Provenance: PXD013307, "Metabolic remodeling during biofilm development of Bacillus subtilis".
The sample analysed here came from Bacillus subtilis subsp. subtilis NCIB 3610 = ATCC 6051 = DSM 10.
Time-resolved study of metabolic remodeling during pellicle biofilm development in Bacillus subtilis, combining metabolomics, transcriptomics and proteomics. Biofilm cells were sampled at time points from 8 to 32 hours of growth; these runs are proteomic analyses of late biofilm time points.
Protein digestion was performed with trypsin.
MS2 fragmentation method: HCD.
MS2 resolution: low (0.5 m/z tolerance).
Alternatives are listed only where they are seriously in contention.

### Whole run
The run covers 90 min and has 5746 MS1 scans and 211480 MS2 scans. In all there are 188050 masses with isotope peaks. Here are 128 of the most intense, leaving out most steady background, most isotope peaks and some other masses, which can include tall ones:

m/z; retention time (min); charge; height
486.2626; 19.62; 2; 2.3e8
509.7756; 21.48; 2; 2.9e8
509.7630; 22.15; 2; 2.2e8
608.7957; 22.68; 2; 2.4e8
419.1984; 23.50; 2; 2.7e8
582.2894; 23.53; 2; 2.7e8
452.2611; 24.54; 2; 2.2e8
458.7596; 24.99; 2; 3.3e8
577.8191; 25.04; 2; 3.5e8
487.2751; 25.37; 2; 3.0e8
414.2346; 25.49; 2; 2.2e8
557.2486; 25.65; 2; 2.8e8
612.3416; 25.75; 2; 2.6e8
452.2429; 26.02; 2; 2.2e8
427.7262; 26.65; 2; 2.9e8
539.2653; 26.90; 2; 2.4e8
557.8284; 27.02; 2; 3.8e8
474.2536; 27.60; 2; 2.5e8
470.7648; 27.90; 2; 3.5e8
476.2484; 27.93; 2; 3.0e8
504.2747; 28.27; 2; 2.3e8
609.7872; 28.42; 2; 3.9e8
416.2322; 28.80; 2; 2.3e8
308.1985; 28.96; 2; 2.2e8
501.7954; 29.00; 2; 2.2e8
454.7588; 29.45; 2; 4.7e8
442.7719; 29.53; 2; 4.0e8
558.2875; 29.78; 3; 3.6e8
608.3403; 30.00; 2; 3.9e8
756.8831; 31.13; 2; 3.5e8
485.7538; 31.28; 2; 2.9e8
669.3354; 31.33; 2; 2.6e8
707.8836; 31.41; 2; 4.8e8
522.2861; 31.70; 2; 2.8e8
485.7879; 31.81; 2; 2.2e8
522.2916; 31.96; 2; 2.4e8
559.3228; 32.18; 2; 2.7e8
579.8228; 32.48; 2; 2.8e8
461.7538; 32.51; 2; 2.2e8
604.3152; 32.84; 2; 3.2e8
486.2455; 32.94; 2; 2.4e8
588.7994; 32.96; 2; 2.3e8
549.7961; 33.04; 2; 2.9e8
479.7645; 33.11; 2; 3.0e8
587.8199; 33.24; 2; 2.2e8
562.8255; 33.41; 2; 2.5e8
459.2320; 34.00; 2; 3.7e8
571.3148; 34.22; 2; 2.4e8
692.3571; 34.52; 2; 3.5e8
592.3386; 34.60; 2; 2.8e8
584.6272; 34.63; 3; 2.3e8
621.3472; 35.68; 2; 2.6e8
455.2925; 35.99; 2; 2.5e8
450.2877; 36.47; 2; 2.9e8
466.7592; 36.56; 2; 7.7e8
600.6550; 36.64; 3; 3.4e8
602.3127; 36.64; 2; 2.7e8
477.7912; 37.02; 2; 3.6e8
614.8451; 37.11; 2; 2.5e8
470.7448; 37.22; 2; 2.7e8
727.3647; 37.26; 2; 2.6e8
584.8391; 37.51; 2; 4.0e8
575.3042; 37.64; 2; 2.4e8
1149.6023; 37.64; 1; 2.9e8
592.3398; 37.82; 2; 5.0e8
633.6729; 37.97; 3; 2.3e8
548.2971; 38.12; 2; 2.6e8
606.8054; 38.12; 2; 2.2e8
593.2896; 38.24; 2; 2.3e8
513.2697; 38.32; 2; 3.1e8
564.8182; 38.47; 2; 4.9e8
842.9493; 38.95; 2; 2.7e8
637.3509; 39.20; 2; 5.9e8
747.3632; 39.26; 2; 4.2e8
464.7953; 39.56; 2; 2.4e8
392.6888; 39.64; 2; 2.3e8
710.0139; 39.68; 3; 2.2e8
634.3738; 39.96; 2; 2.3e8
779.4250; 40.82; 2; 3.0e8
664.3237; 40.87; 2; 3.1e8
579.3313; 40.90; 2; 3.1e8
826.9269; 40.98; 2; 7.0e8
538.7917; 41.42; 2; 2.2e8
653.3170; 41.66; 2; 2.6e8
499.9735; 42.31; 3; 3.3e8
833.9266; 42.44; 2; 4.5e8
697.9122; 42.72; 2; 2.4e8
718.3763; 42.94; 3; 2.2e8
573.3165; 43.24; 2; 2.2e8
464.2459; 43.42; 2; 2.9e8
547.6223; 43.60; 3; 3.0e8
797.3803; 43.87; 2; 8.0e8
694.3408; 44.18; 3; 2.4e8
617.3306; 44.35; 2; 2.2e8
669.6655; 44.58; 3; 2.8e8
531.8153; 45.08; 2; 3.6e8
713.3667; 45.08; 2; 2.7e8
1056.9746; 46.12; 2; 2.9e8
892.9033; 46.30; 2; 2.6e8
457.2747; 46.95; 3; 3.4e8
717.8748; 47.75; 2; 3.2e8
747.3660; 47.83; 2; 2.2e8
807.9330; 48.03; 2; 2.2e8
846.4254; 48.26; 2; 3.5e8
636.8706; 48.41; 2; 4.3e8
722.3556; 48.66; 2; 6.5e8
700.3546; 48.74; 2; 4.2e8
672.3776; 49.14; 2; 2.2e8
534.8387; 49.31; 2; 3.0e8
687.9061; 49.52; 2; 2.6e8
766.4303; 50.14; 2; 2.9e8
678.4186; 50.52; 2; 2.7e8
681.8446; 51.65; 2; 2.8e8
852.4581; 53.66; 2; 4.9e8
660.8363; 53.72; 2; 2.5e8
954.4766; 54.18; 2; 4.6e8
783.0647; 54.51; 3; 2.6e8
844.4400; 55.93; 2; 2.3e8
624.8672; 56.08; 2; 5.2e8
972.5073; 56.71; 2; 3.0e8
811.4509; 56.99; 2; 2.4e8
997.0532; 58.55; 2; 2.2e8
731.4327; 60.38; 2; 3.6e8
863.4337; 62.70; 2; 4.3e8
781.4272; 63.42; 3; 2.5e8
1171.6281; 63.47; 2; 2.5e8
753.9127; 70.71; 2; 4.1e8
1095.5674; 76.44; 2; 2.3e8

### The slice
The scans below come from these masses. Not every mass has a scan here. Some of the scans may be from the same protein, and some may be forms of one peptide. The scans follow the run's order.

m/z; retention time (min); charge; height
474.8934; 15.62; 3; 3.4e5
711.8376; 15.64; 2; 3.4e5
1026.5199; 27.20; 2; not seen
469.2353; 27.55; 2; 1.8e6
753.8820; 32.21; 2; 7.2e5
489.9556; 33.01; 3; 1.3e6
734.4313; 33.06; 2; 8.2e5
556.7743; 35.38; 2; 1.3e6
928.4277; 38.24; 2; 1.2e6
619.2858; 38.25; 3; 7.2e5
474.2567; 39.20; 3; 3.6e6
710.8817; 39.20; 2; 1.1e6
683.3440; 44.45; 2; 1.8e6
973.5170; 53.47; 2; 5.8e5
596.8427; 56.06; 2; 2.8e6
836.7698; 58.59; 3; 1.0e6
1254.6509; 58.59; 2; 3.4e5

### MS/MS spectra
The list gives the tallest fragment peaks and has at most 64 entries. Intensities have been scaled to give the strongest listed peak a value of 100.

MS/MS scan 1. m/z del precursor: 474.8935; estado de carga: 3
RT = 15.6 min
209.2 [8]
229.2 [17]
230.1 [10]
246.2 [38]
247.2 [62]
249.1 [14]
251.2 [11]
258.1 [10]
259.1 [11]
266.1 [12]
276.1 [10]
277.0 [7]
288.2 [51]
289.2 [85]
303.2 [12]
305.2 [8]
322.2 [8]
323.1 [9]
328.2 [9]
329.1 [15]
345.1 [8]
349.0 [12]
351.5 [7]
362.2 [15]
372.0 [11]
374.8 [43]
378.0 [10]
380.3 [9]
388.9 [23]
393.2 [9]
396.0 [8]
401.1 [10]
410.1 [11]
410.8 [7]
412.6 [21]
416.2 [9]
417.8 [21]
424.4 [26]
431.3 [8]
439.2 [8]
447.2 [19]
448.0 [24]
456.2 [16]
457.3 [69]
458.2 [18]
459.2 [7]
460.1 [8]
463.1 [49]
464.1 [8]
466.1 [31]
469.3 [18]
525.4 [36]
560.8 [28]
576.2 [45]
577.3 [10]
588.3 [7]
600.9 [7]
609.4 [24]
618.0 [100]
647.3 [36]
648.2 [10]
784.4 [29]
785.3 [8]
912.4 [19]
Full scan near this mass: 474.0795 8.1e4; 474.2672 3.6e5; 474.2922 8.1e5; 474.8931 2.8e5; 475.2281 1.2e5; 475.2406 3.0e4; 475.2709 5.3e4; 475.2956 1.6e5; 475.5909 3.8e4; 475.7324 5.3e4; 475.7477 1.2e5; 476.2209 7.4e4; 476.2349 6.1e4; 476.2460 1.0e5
Interpreted peaks:
y3 +SSR: 349.0
y4 +N: 463.1
y5 +L: 576.2
y6 +A: 647.3
y7 +H: 784.4
y7^2: 393.2
y8 +Q: 912.4
y9^2 +H: 525.4
y10^2 +A: 560.8
y11^2 +N: 618.0
b3 +GMN: 303.2
b7^2: 388.9
b8^2 +A: 424.4
y4+i: 464.1
y5+i: 577.3
y6+i: 648.2
y7+i: 785.3
Candidate peptides:
- GMNAHQHALNSSR, very high, 99%
From: Assimilatory nitrate reductase catalytic subunit (nasC, P42434)

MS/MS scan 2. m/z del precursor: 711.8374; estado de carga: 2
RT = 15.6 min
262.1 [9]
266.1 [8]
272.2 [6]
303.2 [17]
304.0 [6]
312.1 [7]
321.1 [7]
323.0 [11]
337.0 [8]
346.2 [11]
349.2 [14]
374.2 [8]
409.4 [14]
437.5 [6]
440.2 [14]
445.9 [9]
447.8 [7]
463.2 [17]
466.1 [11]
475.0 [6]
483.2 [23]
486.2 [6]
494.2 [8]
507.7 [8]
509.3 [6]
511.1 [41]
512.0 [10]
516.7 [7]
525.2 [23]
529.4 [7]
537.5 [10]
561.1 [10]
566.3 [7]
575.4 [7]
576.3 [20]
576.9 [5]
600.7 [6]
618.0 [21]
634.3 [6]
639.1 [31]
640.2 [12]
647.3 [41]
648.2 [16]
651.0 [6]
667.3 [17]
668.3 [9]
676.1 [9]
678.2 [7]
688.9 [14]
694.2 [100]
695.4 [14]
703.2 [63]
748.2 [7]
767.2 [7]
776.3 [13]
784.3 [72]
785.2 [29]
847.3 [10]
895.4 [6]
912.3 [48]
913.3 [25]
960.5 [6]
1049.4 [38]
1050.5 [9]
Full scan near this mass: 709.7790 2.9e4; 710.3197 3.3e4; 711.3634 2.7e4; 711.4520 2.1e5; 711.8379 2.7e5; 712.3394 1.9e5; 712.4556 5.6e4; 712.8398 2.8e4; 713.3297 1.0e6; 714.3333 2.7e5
The same neutral mass as scan 1, at another charge and at about the same time. The peaks in common include scan 1's y3, y4, y5, y6, y7, y8, y9^2 and y11^2.
Interpreted peaks:
y2 +SR: 262.1
y3 +S: 349.2
y4 +N: 463.2
y5 +L: 576.3
y6 +A: 647.3
y7 +H: 784.3
y8 +Q: 912.3
y9 +H: 1049.4
y9^2: 525.2
y11^2 +NA: 618.0
b4: 374.2
b5 +H: 511.1
b6 +Q: 639.1
b7 +H: 776.3
b8 +A: 847.3
b9 +L: 960.5
y8-NH3: 895.4
b5-NH3: 494.2
a4: 346.2
a5: 483.2
a7: 748.2
parent-H2O^2: 703.2
b5+i: 512.0
b6+i: 640.2
y6+i: 648.2
y7+i: 785.2
y8+i: 913.3
y9+i: 1050.5
Candidate peptides:
- GMNAHQHALNSSR, very high, 99%
From: Assimilatory nitrate reductase catalytic subunit (nasC, P42434)

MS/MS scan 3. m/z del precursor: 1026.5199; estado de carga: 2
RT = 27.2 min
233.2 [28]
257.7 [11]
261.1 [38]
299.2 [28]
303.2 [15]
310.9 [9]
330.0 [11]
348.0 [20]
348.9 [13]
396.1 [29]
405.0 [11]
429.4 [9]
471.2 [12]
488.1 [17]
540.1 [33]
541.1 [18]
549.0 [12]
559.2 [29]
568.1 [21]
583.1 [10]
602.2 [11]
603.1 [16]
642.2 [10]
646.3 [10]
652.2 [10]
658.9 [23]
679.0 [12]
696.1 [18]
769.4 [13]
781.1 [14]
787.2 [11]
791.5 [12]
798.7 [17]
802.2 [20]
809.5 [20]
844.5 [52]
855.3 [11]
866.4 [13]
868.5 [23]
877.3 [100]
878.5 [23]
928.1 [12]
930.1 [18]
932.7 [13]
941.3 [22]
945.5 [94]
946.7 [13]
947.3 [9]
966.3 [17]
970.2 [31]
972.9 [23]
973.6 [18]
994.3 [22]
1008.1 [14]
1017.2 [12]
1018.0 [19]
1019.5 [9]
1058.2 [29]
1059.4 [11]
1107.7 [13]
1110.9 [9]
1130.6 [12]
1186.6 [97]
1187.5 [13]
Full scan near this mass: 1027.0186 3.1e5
Interpreted peaks:
y3 +GAR: 303.2
y5 +GQ: 488.1
y6 +N: 602.2
y8 +QG: 787.2
y9 +G: 844.5
y10 +T: 945.5
y13 +GAI: 1186.6
y18^2: 877.3
y20^2 +GK: 970.2
b3 +IGK: 299.2
b4 +P: 396.1
b5 +Y: 559.2
b6 +S: 646.3
b8 +GY: 866.4
b10 +GA: 994.3
b11 +I: 1107.7
y5-NH3: 471.2
y7-NH3: 642.2
y8-H2O: 769.4
y10+i: 946.7
y13+i: 1187.5
Candidate peptides:
- IGKPYSGYGAITGQGNGQGAR, very high, 99%
From: Assimilatory nitrate reductase catalytic subunit (nasC, P42434)

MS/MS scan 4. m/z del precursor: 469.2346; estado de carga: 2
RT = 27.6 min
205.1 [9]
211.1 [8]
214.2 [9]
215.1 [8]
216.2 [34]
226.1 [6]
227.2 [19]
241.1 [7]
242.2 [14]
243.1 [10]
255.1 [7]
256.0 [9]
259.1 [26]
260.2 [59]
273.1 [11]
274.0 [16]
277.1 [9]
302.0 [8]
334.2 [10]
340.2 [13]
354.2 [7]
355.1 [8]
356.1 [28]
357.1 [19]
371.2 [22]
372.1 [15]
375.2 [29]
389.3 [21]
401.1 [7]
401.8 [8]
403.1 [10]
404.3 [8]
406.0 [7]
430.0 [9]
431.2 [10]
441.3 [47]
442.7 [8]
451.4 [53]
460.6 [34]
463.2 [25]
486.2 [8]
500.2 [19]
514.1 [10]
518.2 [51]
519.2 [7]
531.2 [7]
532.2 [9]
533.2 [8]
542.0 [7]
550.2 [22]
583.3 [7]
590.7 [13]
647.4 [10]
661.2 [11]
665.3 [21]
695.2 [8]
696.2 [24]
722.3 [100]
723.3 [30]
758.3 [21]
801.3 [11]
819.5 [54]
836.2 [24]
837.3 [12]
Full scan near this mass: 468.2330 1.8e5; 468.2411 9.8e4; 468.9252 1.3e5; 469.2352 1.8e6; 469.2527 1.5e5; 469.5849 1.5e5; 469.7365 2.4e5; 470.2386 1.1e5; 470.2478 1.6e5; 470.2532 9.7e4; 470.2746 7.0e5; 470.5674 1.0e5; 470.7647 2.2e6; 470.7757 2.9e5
Interpreted peaks:
y2 +LK: 260.2
y3 +E: 389.3
y4 +E: 518.2
y5 +F: 665.3
y6 +G: 722.3
y7 +N: 836.2
b2 +TN: 216.2
b3 +G: 273.1
y2-H2O: 242.2
y3-H2O: 371.2
y4-H2O: 500.2
b3-H2O: 255.1
b3-NH3: 256.0
b4-NH3: 403.1
b5-H2O: 531.2
b5-NH3: 532.2
b6-NH3: 661.2
parent-H2O^2: 460.6
y4+i: 519.2
y6+i: 723.3
y7+i: 837.3
Candidate peptides:
- TNGFEELK, very high, 99%
From: Assimilatory nitrate reductase catalytic subunit (nasC, P42434)

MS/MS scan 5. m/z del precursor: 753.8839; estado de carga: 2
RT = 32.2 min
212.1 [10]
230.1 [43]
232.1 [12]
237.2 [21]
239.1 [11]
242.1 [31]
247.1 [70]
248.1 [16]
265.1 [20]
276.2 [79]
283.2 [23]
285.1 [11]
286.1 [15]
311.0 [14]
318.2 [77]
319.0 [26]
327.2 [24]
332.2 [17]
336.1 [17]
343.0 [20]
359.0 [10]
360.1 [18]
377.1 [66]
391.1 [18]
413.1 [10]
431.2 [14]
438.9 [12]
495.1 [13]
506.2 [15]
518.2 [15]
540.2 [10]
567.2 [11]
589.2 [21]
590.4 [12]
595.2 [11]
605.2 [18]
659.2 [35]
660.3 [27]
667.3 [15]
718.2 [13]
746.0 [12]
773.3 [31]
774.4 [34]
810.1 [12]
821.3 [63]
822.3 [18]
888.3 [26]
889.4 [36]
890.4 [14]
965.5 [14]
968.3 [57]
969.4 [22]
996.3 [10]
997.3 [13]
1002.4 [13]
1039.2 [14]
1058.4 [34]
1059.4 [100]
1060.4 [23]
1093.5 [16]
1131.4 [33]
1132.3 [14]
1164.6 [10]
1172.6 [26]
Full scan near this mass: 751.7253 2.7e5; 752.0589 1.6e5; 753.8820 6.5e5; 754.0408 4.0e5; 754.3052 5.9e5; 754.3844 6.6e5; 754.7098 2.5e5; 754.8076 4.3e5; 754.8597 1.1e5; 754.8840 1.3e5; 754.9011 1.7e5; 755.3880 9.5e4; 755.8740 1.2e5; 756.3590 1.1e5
Interpreted peaks:
y2 +GR: 232.1
y3 +Q: 360.1
y6 +PTT: 659.2
y7 +N: 773.3
y8 +D: 888.3
y10 +GI: 1058.4
b2 +YT: 265.1
b3 +A: 336.1
b5 +IG: 506.2
y3-NH3: 343.0
b2-H2O: 247.1
b3-H2O: 318.2
b4-H2O: 431.2
a2: 237.2
Candidate peptides:
- YTAIGIDNPTTQGR, very high, 99%
From: Assimilatory nitrate reductase catalytic subunit (nasC, P42434)

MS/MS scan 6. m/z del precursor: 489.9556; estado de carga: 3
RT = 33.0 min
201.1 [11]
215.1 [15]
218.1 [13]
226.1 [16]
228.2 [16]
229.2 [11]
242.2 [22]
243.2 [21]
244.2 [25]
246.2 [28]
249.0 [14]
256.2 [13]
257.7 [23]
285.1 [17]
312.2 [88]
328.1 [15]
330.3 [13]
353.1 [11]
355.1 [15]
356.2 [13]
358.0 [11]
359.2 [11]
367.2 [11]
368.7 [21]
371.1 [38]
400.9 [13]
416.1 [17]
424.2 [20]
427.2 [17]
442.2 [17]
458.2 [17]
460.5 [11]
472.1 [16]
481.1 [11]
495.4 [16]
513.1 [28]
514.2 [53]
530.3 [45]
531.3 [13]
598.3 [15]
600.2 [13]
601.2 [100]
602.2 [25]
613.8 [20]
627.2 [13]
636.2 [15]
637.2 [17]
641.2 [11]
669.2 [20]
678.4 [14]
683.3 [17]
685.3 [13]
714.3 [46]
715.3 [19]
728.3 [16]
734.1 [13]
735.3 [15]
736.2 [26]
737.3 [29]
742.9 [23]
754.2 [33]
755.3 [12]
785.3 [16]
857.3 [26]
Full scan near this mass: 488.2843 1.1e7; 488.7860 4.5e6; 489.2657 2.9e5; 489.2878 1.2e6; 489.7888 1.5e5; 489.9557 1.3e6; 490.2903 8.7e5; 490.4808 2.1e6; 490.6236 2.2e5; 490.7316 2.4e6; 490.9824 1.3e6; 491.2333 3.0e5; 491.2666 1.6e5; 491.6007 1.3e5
Interpreted peaks:
y2 +VK: 246.2
y3 +L: 359.2
y4 +G: 416.1
y5 +N: 530.3
y6 +A: 601.2
y7 +L: 714.3
y7^2: 358.0
y8 +A: 785.3
y13^2: 613.8
b2 +IK: 242.2
b7: 683.3
b8 +A: 754.2
y5+i: 531.3
y6+i: 602.2
y7+i: 715.3
b8+i: 755.3
Candidate peptides:
- IKPGTDAALANGLVK, very high, 99%
From: Assimilatory nitrate reductase catalytic subunit (nasC, P42434)

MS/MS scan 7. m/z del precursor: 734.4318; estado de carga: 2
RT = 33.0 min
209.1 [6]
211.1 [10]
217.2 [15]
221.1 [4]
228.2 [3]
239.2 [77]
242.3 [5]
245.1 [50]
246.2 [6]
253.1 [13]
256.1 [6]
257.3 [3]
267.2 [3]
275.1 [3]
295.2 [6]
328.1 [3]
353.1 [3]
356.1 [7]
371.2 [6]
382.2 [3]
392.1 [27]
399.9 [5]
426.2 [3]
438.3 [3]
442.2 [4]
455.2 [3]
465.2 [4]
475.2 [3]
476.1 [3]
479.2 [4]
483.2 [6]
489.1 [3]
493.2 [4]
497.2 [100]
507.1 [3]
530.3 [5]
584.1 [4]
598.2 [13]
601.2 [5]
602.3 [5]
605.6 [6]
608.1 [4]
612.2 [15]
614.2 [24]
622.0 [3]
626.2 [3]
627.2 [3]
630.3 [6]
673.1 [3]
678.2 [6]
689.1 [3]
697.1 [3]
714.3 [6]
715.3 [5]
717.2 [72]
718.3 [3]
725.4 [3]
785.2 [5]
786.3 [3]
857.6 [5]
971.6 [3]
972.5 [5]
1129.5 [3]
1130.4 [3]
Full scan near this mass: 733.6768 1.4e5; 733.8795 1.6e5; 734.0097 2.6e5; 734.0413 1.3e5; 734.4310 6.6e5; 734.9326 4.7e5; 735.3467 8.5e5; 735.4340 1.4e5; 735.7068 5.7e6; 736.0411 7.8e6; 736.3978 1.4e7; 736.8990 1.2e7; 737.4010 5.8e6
Same neutral mass as scan 6, at another charge and at about the same time. The peaks in common include scan 6's b2, y5, y6, y7 and y13^2.
Interpreted peaks:
y5: 530.3
y6 +A: 601.2
y7 +L: 714.3
y10 +DAA: 971.6
y12 +GT: 1129.5
y13^2 +P: 614.2
b2 +IK: 242.3
b5 +PGT: 497.2
b6 +D: 612.2
y2-H2O: 228.2
b5-H2O: 479.2
Candidate peptides:
- IKPGTDAALANGLVK, very high, 99%
From: Assimilatory nitrate reductase catalytic subunit (nasC, P42434)

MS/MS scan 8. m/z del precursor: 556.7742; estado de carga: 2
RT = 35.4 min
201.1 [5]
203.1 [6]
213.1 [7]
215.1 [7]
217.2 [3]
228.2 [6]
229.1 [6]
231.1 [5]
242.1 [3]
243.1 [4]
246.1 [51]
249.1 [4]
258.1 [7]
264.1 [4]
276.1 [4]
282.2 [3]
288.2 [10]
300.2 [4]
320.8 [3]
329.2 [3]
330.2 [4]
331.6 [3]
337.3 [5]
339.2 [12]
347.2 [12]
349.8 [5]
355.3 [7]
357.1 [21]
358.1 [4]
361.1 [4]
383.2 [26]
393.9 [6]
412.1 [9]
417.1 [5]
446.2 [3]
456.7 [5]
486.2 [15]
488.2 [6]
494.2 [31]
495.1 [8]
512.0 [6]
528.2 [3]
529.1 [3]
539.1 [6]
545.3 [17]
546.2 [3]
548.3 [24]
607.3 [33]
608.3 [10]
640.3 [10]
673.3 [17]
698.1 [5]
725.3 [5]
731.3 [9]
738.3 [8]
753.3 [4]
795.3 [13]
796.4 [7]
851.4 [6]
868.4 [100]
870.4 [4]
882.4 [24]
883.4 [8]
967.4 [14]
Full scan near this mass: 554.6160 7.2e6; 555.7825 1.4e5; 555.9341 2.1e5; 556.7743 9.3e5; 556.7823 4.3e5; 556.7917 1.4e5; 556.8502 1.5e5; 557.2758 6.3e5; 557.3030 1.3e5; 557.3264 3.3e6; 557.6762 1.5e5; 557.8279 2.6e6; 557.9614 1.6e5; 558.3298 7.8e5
Interpreted peaks:
y2 +AR: 246.1
y3 +T: 347.2
y4 +F: 494.2
y5 +L: 607.3
y6 +M: 738.3
y7 +G: 795.3
y8 +S: 882.4
b2 +ET: 231.1
y2-H2O: 228.2
y2-NH3: 229.1
y3-H2O: 329.2
b2-H2O: 213.1
b3-H2O: 300.2
b4-H2O: 357.1
b5-H2O: 488.2
a2: 203.1
y4+i: 495.1
y5+i: 608.3
y7+i: 796.4
y8+i: 883.4
Candidate peptides:
- ETSGMLFTAR, very high, 99%
From: Assimilatory nitrate reductase catalytic subunit (nasC, P42434)

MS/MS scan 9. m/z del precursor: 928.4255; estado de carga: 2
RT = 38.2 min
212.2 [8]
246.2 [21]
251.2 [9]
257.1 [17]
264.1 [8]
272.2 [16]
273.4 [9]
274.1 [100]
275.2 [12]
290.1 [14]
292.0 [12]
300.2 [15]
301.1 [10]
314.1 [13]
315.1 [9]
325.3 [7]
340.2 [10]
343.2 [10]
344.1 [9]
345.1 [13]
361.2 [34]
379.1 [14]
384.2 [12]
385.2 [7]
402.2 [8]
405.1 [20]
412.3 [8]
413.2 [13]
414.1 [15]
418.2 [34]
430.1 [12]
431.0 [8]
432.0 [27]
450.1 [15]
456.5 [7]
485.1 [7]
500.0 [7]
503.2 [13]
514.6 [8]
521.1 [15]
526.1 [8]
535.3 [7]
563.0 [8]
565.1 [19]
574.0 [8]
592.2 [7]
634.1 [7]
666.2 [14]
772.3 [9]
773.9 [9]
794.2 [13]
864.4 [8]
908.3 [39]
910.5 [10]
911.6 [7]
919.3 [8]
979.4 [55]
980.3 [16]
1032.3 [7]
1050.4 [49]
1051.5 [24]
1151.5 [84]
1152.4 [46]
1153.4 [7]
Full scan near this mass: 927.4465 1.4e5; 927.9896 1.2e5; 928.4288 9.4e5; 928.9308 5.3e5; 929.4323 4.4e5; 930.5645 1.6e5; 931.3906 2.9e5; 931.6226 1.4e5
Interpreted peaks:
y2 +DR: 290.1
y3 +A: 361.2
y4 +G: 418.2
y5 +F: 565.1
y6 +T: 666.2
y7 +Q: 794.2
y8 +N: 908.3
y9 +A: 979.4
y10 +A: 1050.4
y11 +T: 1151.5
b2 +LC[Carbamidomethyl]: 274.1
b3 +M: 405.1
y2-H2O: 272.2
y3-H2O: 343.2
y10-H2O: 1032.3
a2: 246.2
a5: 535.3
parent-H2O^2: 919.3
y9+i: 980.3
y10+i: 1051.5
y11+i: 1152.4
Candidate peptides:
- LC[Carbamidomethyl]MSAAATAANQTFGADR, very high, 99%
From: Assimilatory nitrate reductase catalytic subunit (nasC, P42434)

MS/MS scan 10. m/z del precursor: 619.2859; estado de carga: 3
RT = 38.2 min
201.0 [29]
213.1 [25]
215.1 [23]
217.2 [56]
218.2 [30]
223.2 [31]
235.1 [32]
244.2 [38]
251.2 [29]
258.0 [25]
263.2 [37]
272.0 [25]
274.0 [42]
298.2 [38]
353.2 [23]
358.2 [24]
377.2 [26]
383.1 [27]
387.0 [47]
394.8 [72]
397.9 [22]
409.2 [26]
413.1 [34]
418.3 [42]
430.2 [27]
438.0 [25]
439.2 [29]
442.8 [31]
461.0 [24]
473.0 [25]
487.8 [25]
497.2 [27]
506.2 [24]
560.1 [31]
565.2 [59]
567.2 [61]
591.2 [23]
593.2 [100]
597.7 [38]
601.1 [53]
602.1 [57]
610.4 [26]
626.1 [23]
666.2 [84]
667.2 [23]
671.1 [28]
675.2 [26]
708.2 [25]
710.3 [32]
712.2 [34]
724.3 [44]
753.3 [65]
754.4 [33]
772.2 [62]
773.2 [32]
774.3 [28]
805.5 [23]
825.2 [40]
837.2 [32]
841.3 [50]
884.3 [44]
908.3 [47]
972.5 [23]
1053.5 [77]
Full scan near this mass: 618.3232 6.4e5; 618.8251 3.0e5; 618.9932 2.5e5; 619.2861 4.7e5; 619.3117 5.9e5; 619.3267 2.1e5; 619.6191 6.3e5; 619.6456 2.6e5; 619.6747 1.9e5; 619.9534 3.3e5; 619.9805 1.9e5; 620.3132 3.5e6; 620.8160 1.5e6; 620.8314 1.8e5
The same neutral mass as scan 9, at another charge and at about the same time. Recurring here: that scan's b2, y4, y5, y6 and y8.
Interpreted peaks:
y4: 418.3
y5 +F: 565.2
y6 +T: 666.2
y7^2 +Q: 397.9
y8 +N: 908.3
b2 +LC[Carbamidomethyl]: 274.0
b9^2: 439.2
b17^2: 841.3
y2-H2O: 272.0
b9-H2O^2: 430.2
a3: 377.2
y6+i: 667.2
Candidate peptides:
- LC[Carbamidomethyl]MSAAATAANQTFGADR, high, 90%
From: Assimilatory nitrate reductase catalytic subunit (nasC, P42434)

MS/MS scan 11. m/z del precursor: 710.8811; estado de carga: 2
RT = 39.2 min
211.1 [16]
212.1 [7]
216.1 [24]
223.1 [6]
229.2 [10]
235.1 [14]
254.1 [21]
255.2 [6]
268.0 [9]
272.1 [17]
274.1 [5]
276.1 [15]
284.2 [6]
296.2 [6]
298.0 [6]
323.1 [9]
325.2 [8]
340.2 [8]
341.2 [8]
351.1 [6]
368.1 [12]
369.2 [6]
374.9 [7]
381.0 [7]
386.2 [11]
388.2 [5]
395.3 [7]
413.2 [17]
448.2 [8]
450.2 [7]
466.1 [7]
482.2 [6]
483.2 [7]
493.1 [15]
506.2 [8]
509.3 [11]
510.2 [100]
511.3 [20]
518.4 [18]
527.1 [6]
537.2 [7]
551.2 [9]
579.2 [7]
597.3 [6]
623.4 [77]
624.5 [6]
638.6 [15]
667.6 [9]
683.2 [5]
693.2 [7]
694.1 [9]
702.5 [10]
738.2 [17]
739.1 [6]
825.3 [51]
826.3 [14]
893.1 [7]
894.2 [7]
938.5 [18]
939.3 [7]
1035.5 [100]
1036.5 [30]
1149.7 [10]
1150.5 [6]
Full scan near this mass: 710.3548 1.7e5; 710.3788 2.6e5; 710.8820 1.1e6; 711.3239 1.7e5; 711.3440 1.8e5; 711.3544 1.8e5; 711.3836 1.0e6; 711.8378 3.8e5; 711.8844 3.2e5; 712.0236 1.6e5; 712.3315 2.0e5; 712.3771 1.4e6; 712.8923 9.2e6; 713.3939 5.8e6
Interpreted peaks:
y2 +TR: 276.1
y3 +H: 413.2
y4 +P: 510.2
y5 +I: 623.4
y6 +D: 738.2
y7 +S: 825.3
y8 +L: 938.5
y9 +P: 1035.5
y9^2: 518.4
y10 +N: 1149.7
b3 +GLT: 272.1
b4 +N: 386.2
b5 +P: 483.2
y9-H2O^2: 509.3
b3-H2O: 254.1
b4-H2O: 368.1
b5-NH3: 466.1
b6-NH3: 579.2
y4+i: 511.3
y5+i: 624.5
y6+i: 739.1
y7+i: 826.3
y9+i: 1036.5
y10+i: 1150.5
Candidate peptides:
- GLTNPLSDIPHTR, very high, 99%
From: Assimilatory nitrate reductase catalytic subunit (nasC, P42434)

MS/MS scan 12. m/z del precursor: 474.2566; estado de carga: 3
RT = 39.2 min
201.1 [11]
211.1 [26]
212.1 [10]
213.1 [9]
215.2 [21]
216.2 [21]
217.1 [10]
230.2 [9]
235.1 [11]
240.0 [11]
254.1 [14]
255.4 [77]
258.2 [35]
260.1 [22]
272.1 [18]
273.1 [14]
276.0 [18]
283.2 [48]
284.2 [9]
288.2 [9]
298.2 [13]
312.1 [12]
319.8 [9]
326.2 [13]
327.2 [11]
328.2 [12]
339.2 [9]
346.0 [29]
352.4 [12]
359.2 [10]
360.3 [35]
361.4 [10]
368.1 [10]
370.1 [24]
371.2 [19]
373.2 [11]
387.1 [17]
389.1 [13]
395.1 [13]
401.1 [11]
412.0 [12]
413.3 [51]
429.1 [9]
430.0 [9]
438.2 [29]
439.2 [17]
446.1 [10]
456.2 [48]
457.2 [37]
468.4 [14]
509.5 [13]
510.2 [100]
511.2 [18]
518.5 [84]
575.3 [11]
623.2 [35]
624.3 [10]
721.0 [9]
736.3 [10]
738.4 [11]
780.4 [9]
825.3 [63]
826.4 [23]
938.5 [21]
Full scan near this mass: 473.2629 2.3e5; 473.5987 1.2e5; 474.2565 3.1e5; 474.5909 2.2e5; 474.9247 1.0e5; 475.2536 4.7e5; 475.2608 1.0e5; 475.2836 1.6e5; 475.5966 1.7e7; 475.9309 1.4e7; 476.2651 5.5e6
Same neutral mass as scan 11, at another charge and at about the same time. The peaks in common include scan 11's b3, y4, y5, y6, y7, y8 and y9^2.
Interpreted peaks:
y4: 510.2
y5 +I: 623.2
y6 +D: 738.4
y7 +S: 825.3
y8 +L: 938.5
y9^2 +P: 518.5
y10^2 +N: 575.3
b3 +GLT: 272.1
b9^2: 456.2
y3-H2O: 395.1
b3-H2O: 254.1
b4-H2O: 368.1
y2 or y7^3: 276.0
y7^2 or y3: 413.3
parent-H2O^3: 468.4
y4+i: 511.2
y5+i: 624.3
y7+i: 826.4
Candidate peptides:
- GLTNPLSDIPHTR, very high, 99%
From: Assimilatory nitrate reductase catalytic subunit (nasC, P42434)

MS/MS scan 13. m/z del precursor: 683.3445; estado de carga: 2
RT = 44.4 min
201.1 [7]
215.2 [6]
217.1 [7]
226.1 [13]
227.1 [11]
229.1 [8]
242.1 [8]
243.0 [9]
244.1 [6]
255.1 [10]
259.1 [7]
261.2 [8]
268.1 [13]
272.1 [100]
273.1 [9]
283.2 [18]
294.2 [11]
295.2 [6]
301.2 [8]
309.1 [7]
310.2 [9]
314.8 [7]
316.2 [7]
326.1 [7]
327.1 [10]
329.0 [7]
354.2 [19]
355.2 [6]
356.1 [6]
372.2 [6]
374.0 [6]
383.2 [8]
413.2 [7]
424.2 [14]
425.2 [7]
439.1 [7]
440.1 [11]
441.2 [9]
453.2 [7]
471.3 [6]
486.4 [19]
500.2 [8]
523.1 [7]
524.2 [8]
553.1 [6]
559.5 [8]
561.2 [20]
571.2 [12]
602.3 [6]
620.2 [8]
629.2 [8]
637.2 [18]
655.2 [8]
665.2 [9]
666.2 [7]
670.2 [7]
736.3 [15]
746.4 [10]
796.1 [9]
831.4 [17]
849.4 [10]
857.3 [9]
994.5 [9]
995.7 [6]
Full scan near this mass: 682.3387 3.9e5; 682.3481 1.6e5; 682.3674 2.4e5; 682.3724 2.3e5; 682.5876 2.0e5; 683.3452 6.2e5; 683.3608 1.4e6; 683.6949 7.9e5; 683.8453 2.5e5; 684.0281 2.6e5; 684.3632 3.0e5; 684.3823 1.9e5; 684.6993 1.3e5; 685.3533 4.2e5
Interpreted peaks:
y2 +PR: 272.1
y4 +ID: 500.2
y5 +A: 571.2
y7 +FI: 831.4
y8 +Y: 994.5
b3 +ENG: 301.2
b4 +A: 372.2
y2-NH3: 255.1
b2-H2O: 226.1
b3-H2O: 283.2
b4-H2O: 354.2
b6-NH3: 665.2
b8-NH3: 849.4
Candidate peptides:
- ENGAYFIAIDPR, very high, 99%
From: Assimilatory nitrate reductase catalytic subunit (nasC, P42434)

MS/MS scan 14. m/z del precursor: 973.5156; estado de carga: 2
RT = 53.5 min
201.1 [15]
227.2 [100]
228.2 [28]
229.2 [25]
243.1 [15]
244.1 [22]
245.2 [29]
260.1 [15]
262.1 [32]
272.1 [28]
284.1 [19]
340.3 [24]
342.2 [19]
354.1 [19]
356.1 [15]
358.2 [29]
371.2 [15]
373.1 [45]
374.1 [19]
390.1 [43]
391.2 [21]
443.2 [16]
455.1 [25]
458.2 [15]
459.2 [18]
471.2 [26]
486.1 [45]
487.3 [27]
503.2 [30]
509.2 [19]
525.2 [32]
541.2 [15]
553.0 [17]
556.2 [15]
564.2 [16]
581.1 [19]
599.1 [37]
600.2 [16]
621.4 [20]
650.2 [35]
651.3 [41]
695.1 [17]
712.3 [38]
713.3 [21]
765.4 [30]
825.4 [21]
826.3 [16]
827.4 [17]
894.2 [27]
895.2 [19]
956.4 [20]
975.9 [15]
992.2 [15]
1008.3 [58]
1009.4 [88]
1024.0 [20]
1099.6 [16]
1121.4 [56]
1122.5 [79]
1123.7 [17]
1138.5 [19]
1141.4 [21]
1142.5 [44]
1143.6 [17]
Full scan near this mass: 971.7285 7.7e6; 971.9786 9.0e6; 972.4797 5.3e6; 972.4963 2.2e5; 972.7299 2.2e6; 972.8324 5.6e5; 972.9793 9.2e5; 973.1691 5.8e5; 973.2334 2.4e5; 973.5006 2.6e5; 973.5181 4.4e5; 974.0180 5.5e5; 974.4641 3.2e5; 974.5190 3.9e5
Interpreted peaks:
y2 +SR: 262.1
y3 +Q: 390.1
y4 +I: 503.2
y5 +F: 650.2
y6 +D: 765.4
y7 +E: 894.2
y8 +N: 1008.3
y9 +I: 1121.4
b2 +II: 227.2
b3 +I: 340.3
b4 +D: 455.1
b6 +EQ: 712.3
b7 +L: 825.4
y2-H2O: 244.1
a5: 556.2
b6+i: 713.3
y7+i: 895.2
Candidate peptides:
- IIIDEQLINEDFIQSR, very high, 99%
From: Assimilatory nitrate reductase catalytic subunit (nasC, P42434)

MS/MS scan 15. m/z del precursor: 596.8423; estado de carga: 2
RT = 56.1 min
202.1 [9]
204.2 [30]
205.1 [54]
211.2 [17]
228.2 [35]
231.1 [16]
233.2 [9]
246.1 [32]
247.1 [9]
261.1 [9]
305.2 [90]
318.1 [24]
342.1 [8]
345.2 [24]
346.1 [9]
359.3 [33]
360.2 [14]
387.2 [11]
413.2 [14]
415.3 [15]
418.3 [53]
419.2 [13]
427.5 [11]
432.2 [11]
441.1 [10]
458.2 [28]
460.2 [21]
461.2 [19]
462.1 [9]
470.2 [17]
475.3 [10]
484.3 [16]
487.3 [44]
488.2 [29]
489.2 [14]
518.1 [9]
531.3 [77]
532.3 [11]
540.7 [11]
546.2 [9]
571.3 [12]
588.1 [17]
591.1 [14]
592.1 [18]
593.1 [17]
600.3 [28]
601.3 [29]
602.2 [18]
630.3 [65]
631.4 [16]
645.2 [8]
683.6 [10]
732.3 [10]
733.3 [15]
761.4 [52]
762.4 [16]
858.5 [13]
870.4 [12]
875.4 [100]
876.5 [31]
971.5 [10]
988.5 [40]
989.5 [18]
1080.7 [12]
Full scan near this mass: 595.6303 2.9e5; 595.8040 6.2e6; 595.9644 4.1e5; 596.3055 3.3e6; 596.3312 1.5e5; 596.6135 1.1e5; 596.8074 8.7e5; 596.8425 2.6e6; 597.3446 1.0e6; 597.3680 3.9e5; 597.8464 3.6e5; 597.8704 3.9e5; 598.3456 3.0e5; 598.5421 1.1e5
Interpreted peaks:
y2 +GK: 204.2
y3 +T: 305.2
y4 +I: 418.3
y5 +L: 531.3
y6 +V: 630.3
y7 +M: 761.4
y8 +N: 875.4
y9 +L: 988.5
b2 +GF: 205.1
b3 +L: 318.1
b4 +N: 432.2
b4-NH3: 415.3
b5-NH3: 546.2
b6-NH3: 645.2
b8-H2O: 870.4
b9-H2O or y9-NH3: 971.5
parent-H2O^2: 588.1
y4+i: 419.2
y5+i: 532.3
y6+i: 631.4
y7+i: 762.4
y8+i: 876.5
Candidate peptides:
- GFLNMVLITGK, very high, 99%
From: Assimilatory nitrate reductase catalytic subunit (nasC, P42434)

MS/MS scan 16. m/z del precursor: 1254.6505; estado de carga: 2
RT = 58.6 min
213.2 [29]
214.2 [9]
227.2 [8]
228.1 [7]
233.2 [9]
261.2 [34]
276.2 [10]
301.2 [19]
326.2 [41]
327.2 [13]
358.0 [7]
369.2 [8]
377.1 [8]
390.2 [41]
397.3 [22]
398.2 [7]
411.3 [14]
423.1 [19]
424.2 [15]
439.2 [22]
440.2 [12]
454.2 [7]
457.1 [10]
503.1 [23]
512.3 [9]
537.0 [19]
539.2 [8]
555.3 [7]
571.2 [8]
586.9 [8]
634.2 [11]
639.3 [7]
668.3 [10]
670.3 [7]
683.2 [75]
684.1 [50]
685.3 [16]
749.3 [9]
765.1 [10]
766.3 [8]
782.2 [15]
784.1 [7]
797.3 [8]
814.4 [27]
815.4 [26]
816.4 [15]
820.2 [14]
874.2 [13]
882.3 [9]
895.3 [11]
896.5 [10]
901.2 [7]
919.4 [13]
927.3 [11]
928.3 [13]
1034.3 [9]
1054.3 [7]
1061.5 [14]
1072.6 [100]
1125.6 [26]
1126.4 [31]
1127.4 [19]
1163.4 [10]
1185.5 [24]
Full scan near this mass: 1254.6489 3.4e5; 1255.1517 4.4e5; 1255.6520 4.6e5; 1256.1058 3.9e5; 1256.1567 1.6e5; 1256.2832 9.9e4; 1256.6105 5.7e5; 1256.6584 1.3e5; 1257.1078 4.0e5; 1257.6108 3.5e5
Interpreted peaks:
y2 +EK: 276.2
y3 +F: 423.1
y5 +PY: 683.2
y6 +M: 814.4
y7 +I: 927.3
y9 +PT: 1125.6
b2 +VI: 213.2
b3 +I: 326.2
b4 +L: 439.2
b7 +AGT: 668.3
b8 +N: 782.2
b9 +I: 895.3
y6-NH3: 797.3
a4: 411.3
a6: 539.2
Candidate peptides:
- VIILAGTNIAEC[Carbamidomethyl]QPTIMPYFEK, very high, 99%
From: Assimilatory nitrate reductase catalytic subunit (nasC, P42434)

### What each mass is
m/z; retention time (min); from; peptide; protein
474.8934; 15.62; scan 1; GMNAHQHALNSSR; nasC
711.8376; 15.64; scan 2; GMNAHQHALNSSR; nasC
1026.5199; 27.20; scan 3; IGKPYSGYGAITGQGNGQGAR; nasC
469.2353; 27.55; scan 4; TNGFEELK; nasC
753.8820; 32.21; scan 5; YTAIGIDNPTTQGR; nasC
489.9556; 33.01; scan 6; IKPGTDAALANGLVK; nasC
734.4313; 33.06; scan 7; IKPGTDAALANGLVK; nasC
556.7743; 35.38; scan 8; ETSGMLFTAR; nasC
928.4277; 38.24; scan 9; LC[Carbamidomethyl]MSAAATAANQTFGADR; nasC
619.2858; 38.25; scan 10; LC[Carbamidomethyl]MSAAATAANQTFGADR; nasC
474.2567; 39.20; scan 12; GLTNPLSDIPHTR; nasC
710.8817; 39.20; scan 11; GLTNPLSDIPHTR; nasC
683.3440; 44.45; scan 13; ENGAYFIAIDPR; nasC
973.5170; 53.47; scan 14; IIIDEQLINEDFIQSR; nasC
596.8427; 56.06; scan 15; GFLNMVLITGK; nasC
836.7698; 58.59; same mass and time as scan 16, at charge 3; VIILAGTNIAEC[Carbamidomethyl]QPTIMPYFEK; nasC
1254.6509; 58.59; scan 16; VIILAGTNIAEC[Carbamidomethyl]QPTIMPYFEK; nasC

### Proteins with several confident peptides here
- Scans 1, 2, 3, 4, 5, 6, 7, 8, 9, 10, 11, 12, 13, 14, 15 and 16: 12 peptides of Assimilatory nitrate reductase catalytic subunit (nasC, P42434). These scans cover residues 48-61, 66-78, 153-205, 208-219, 233-271, 303-312 and 326-357 of its 710 residues.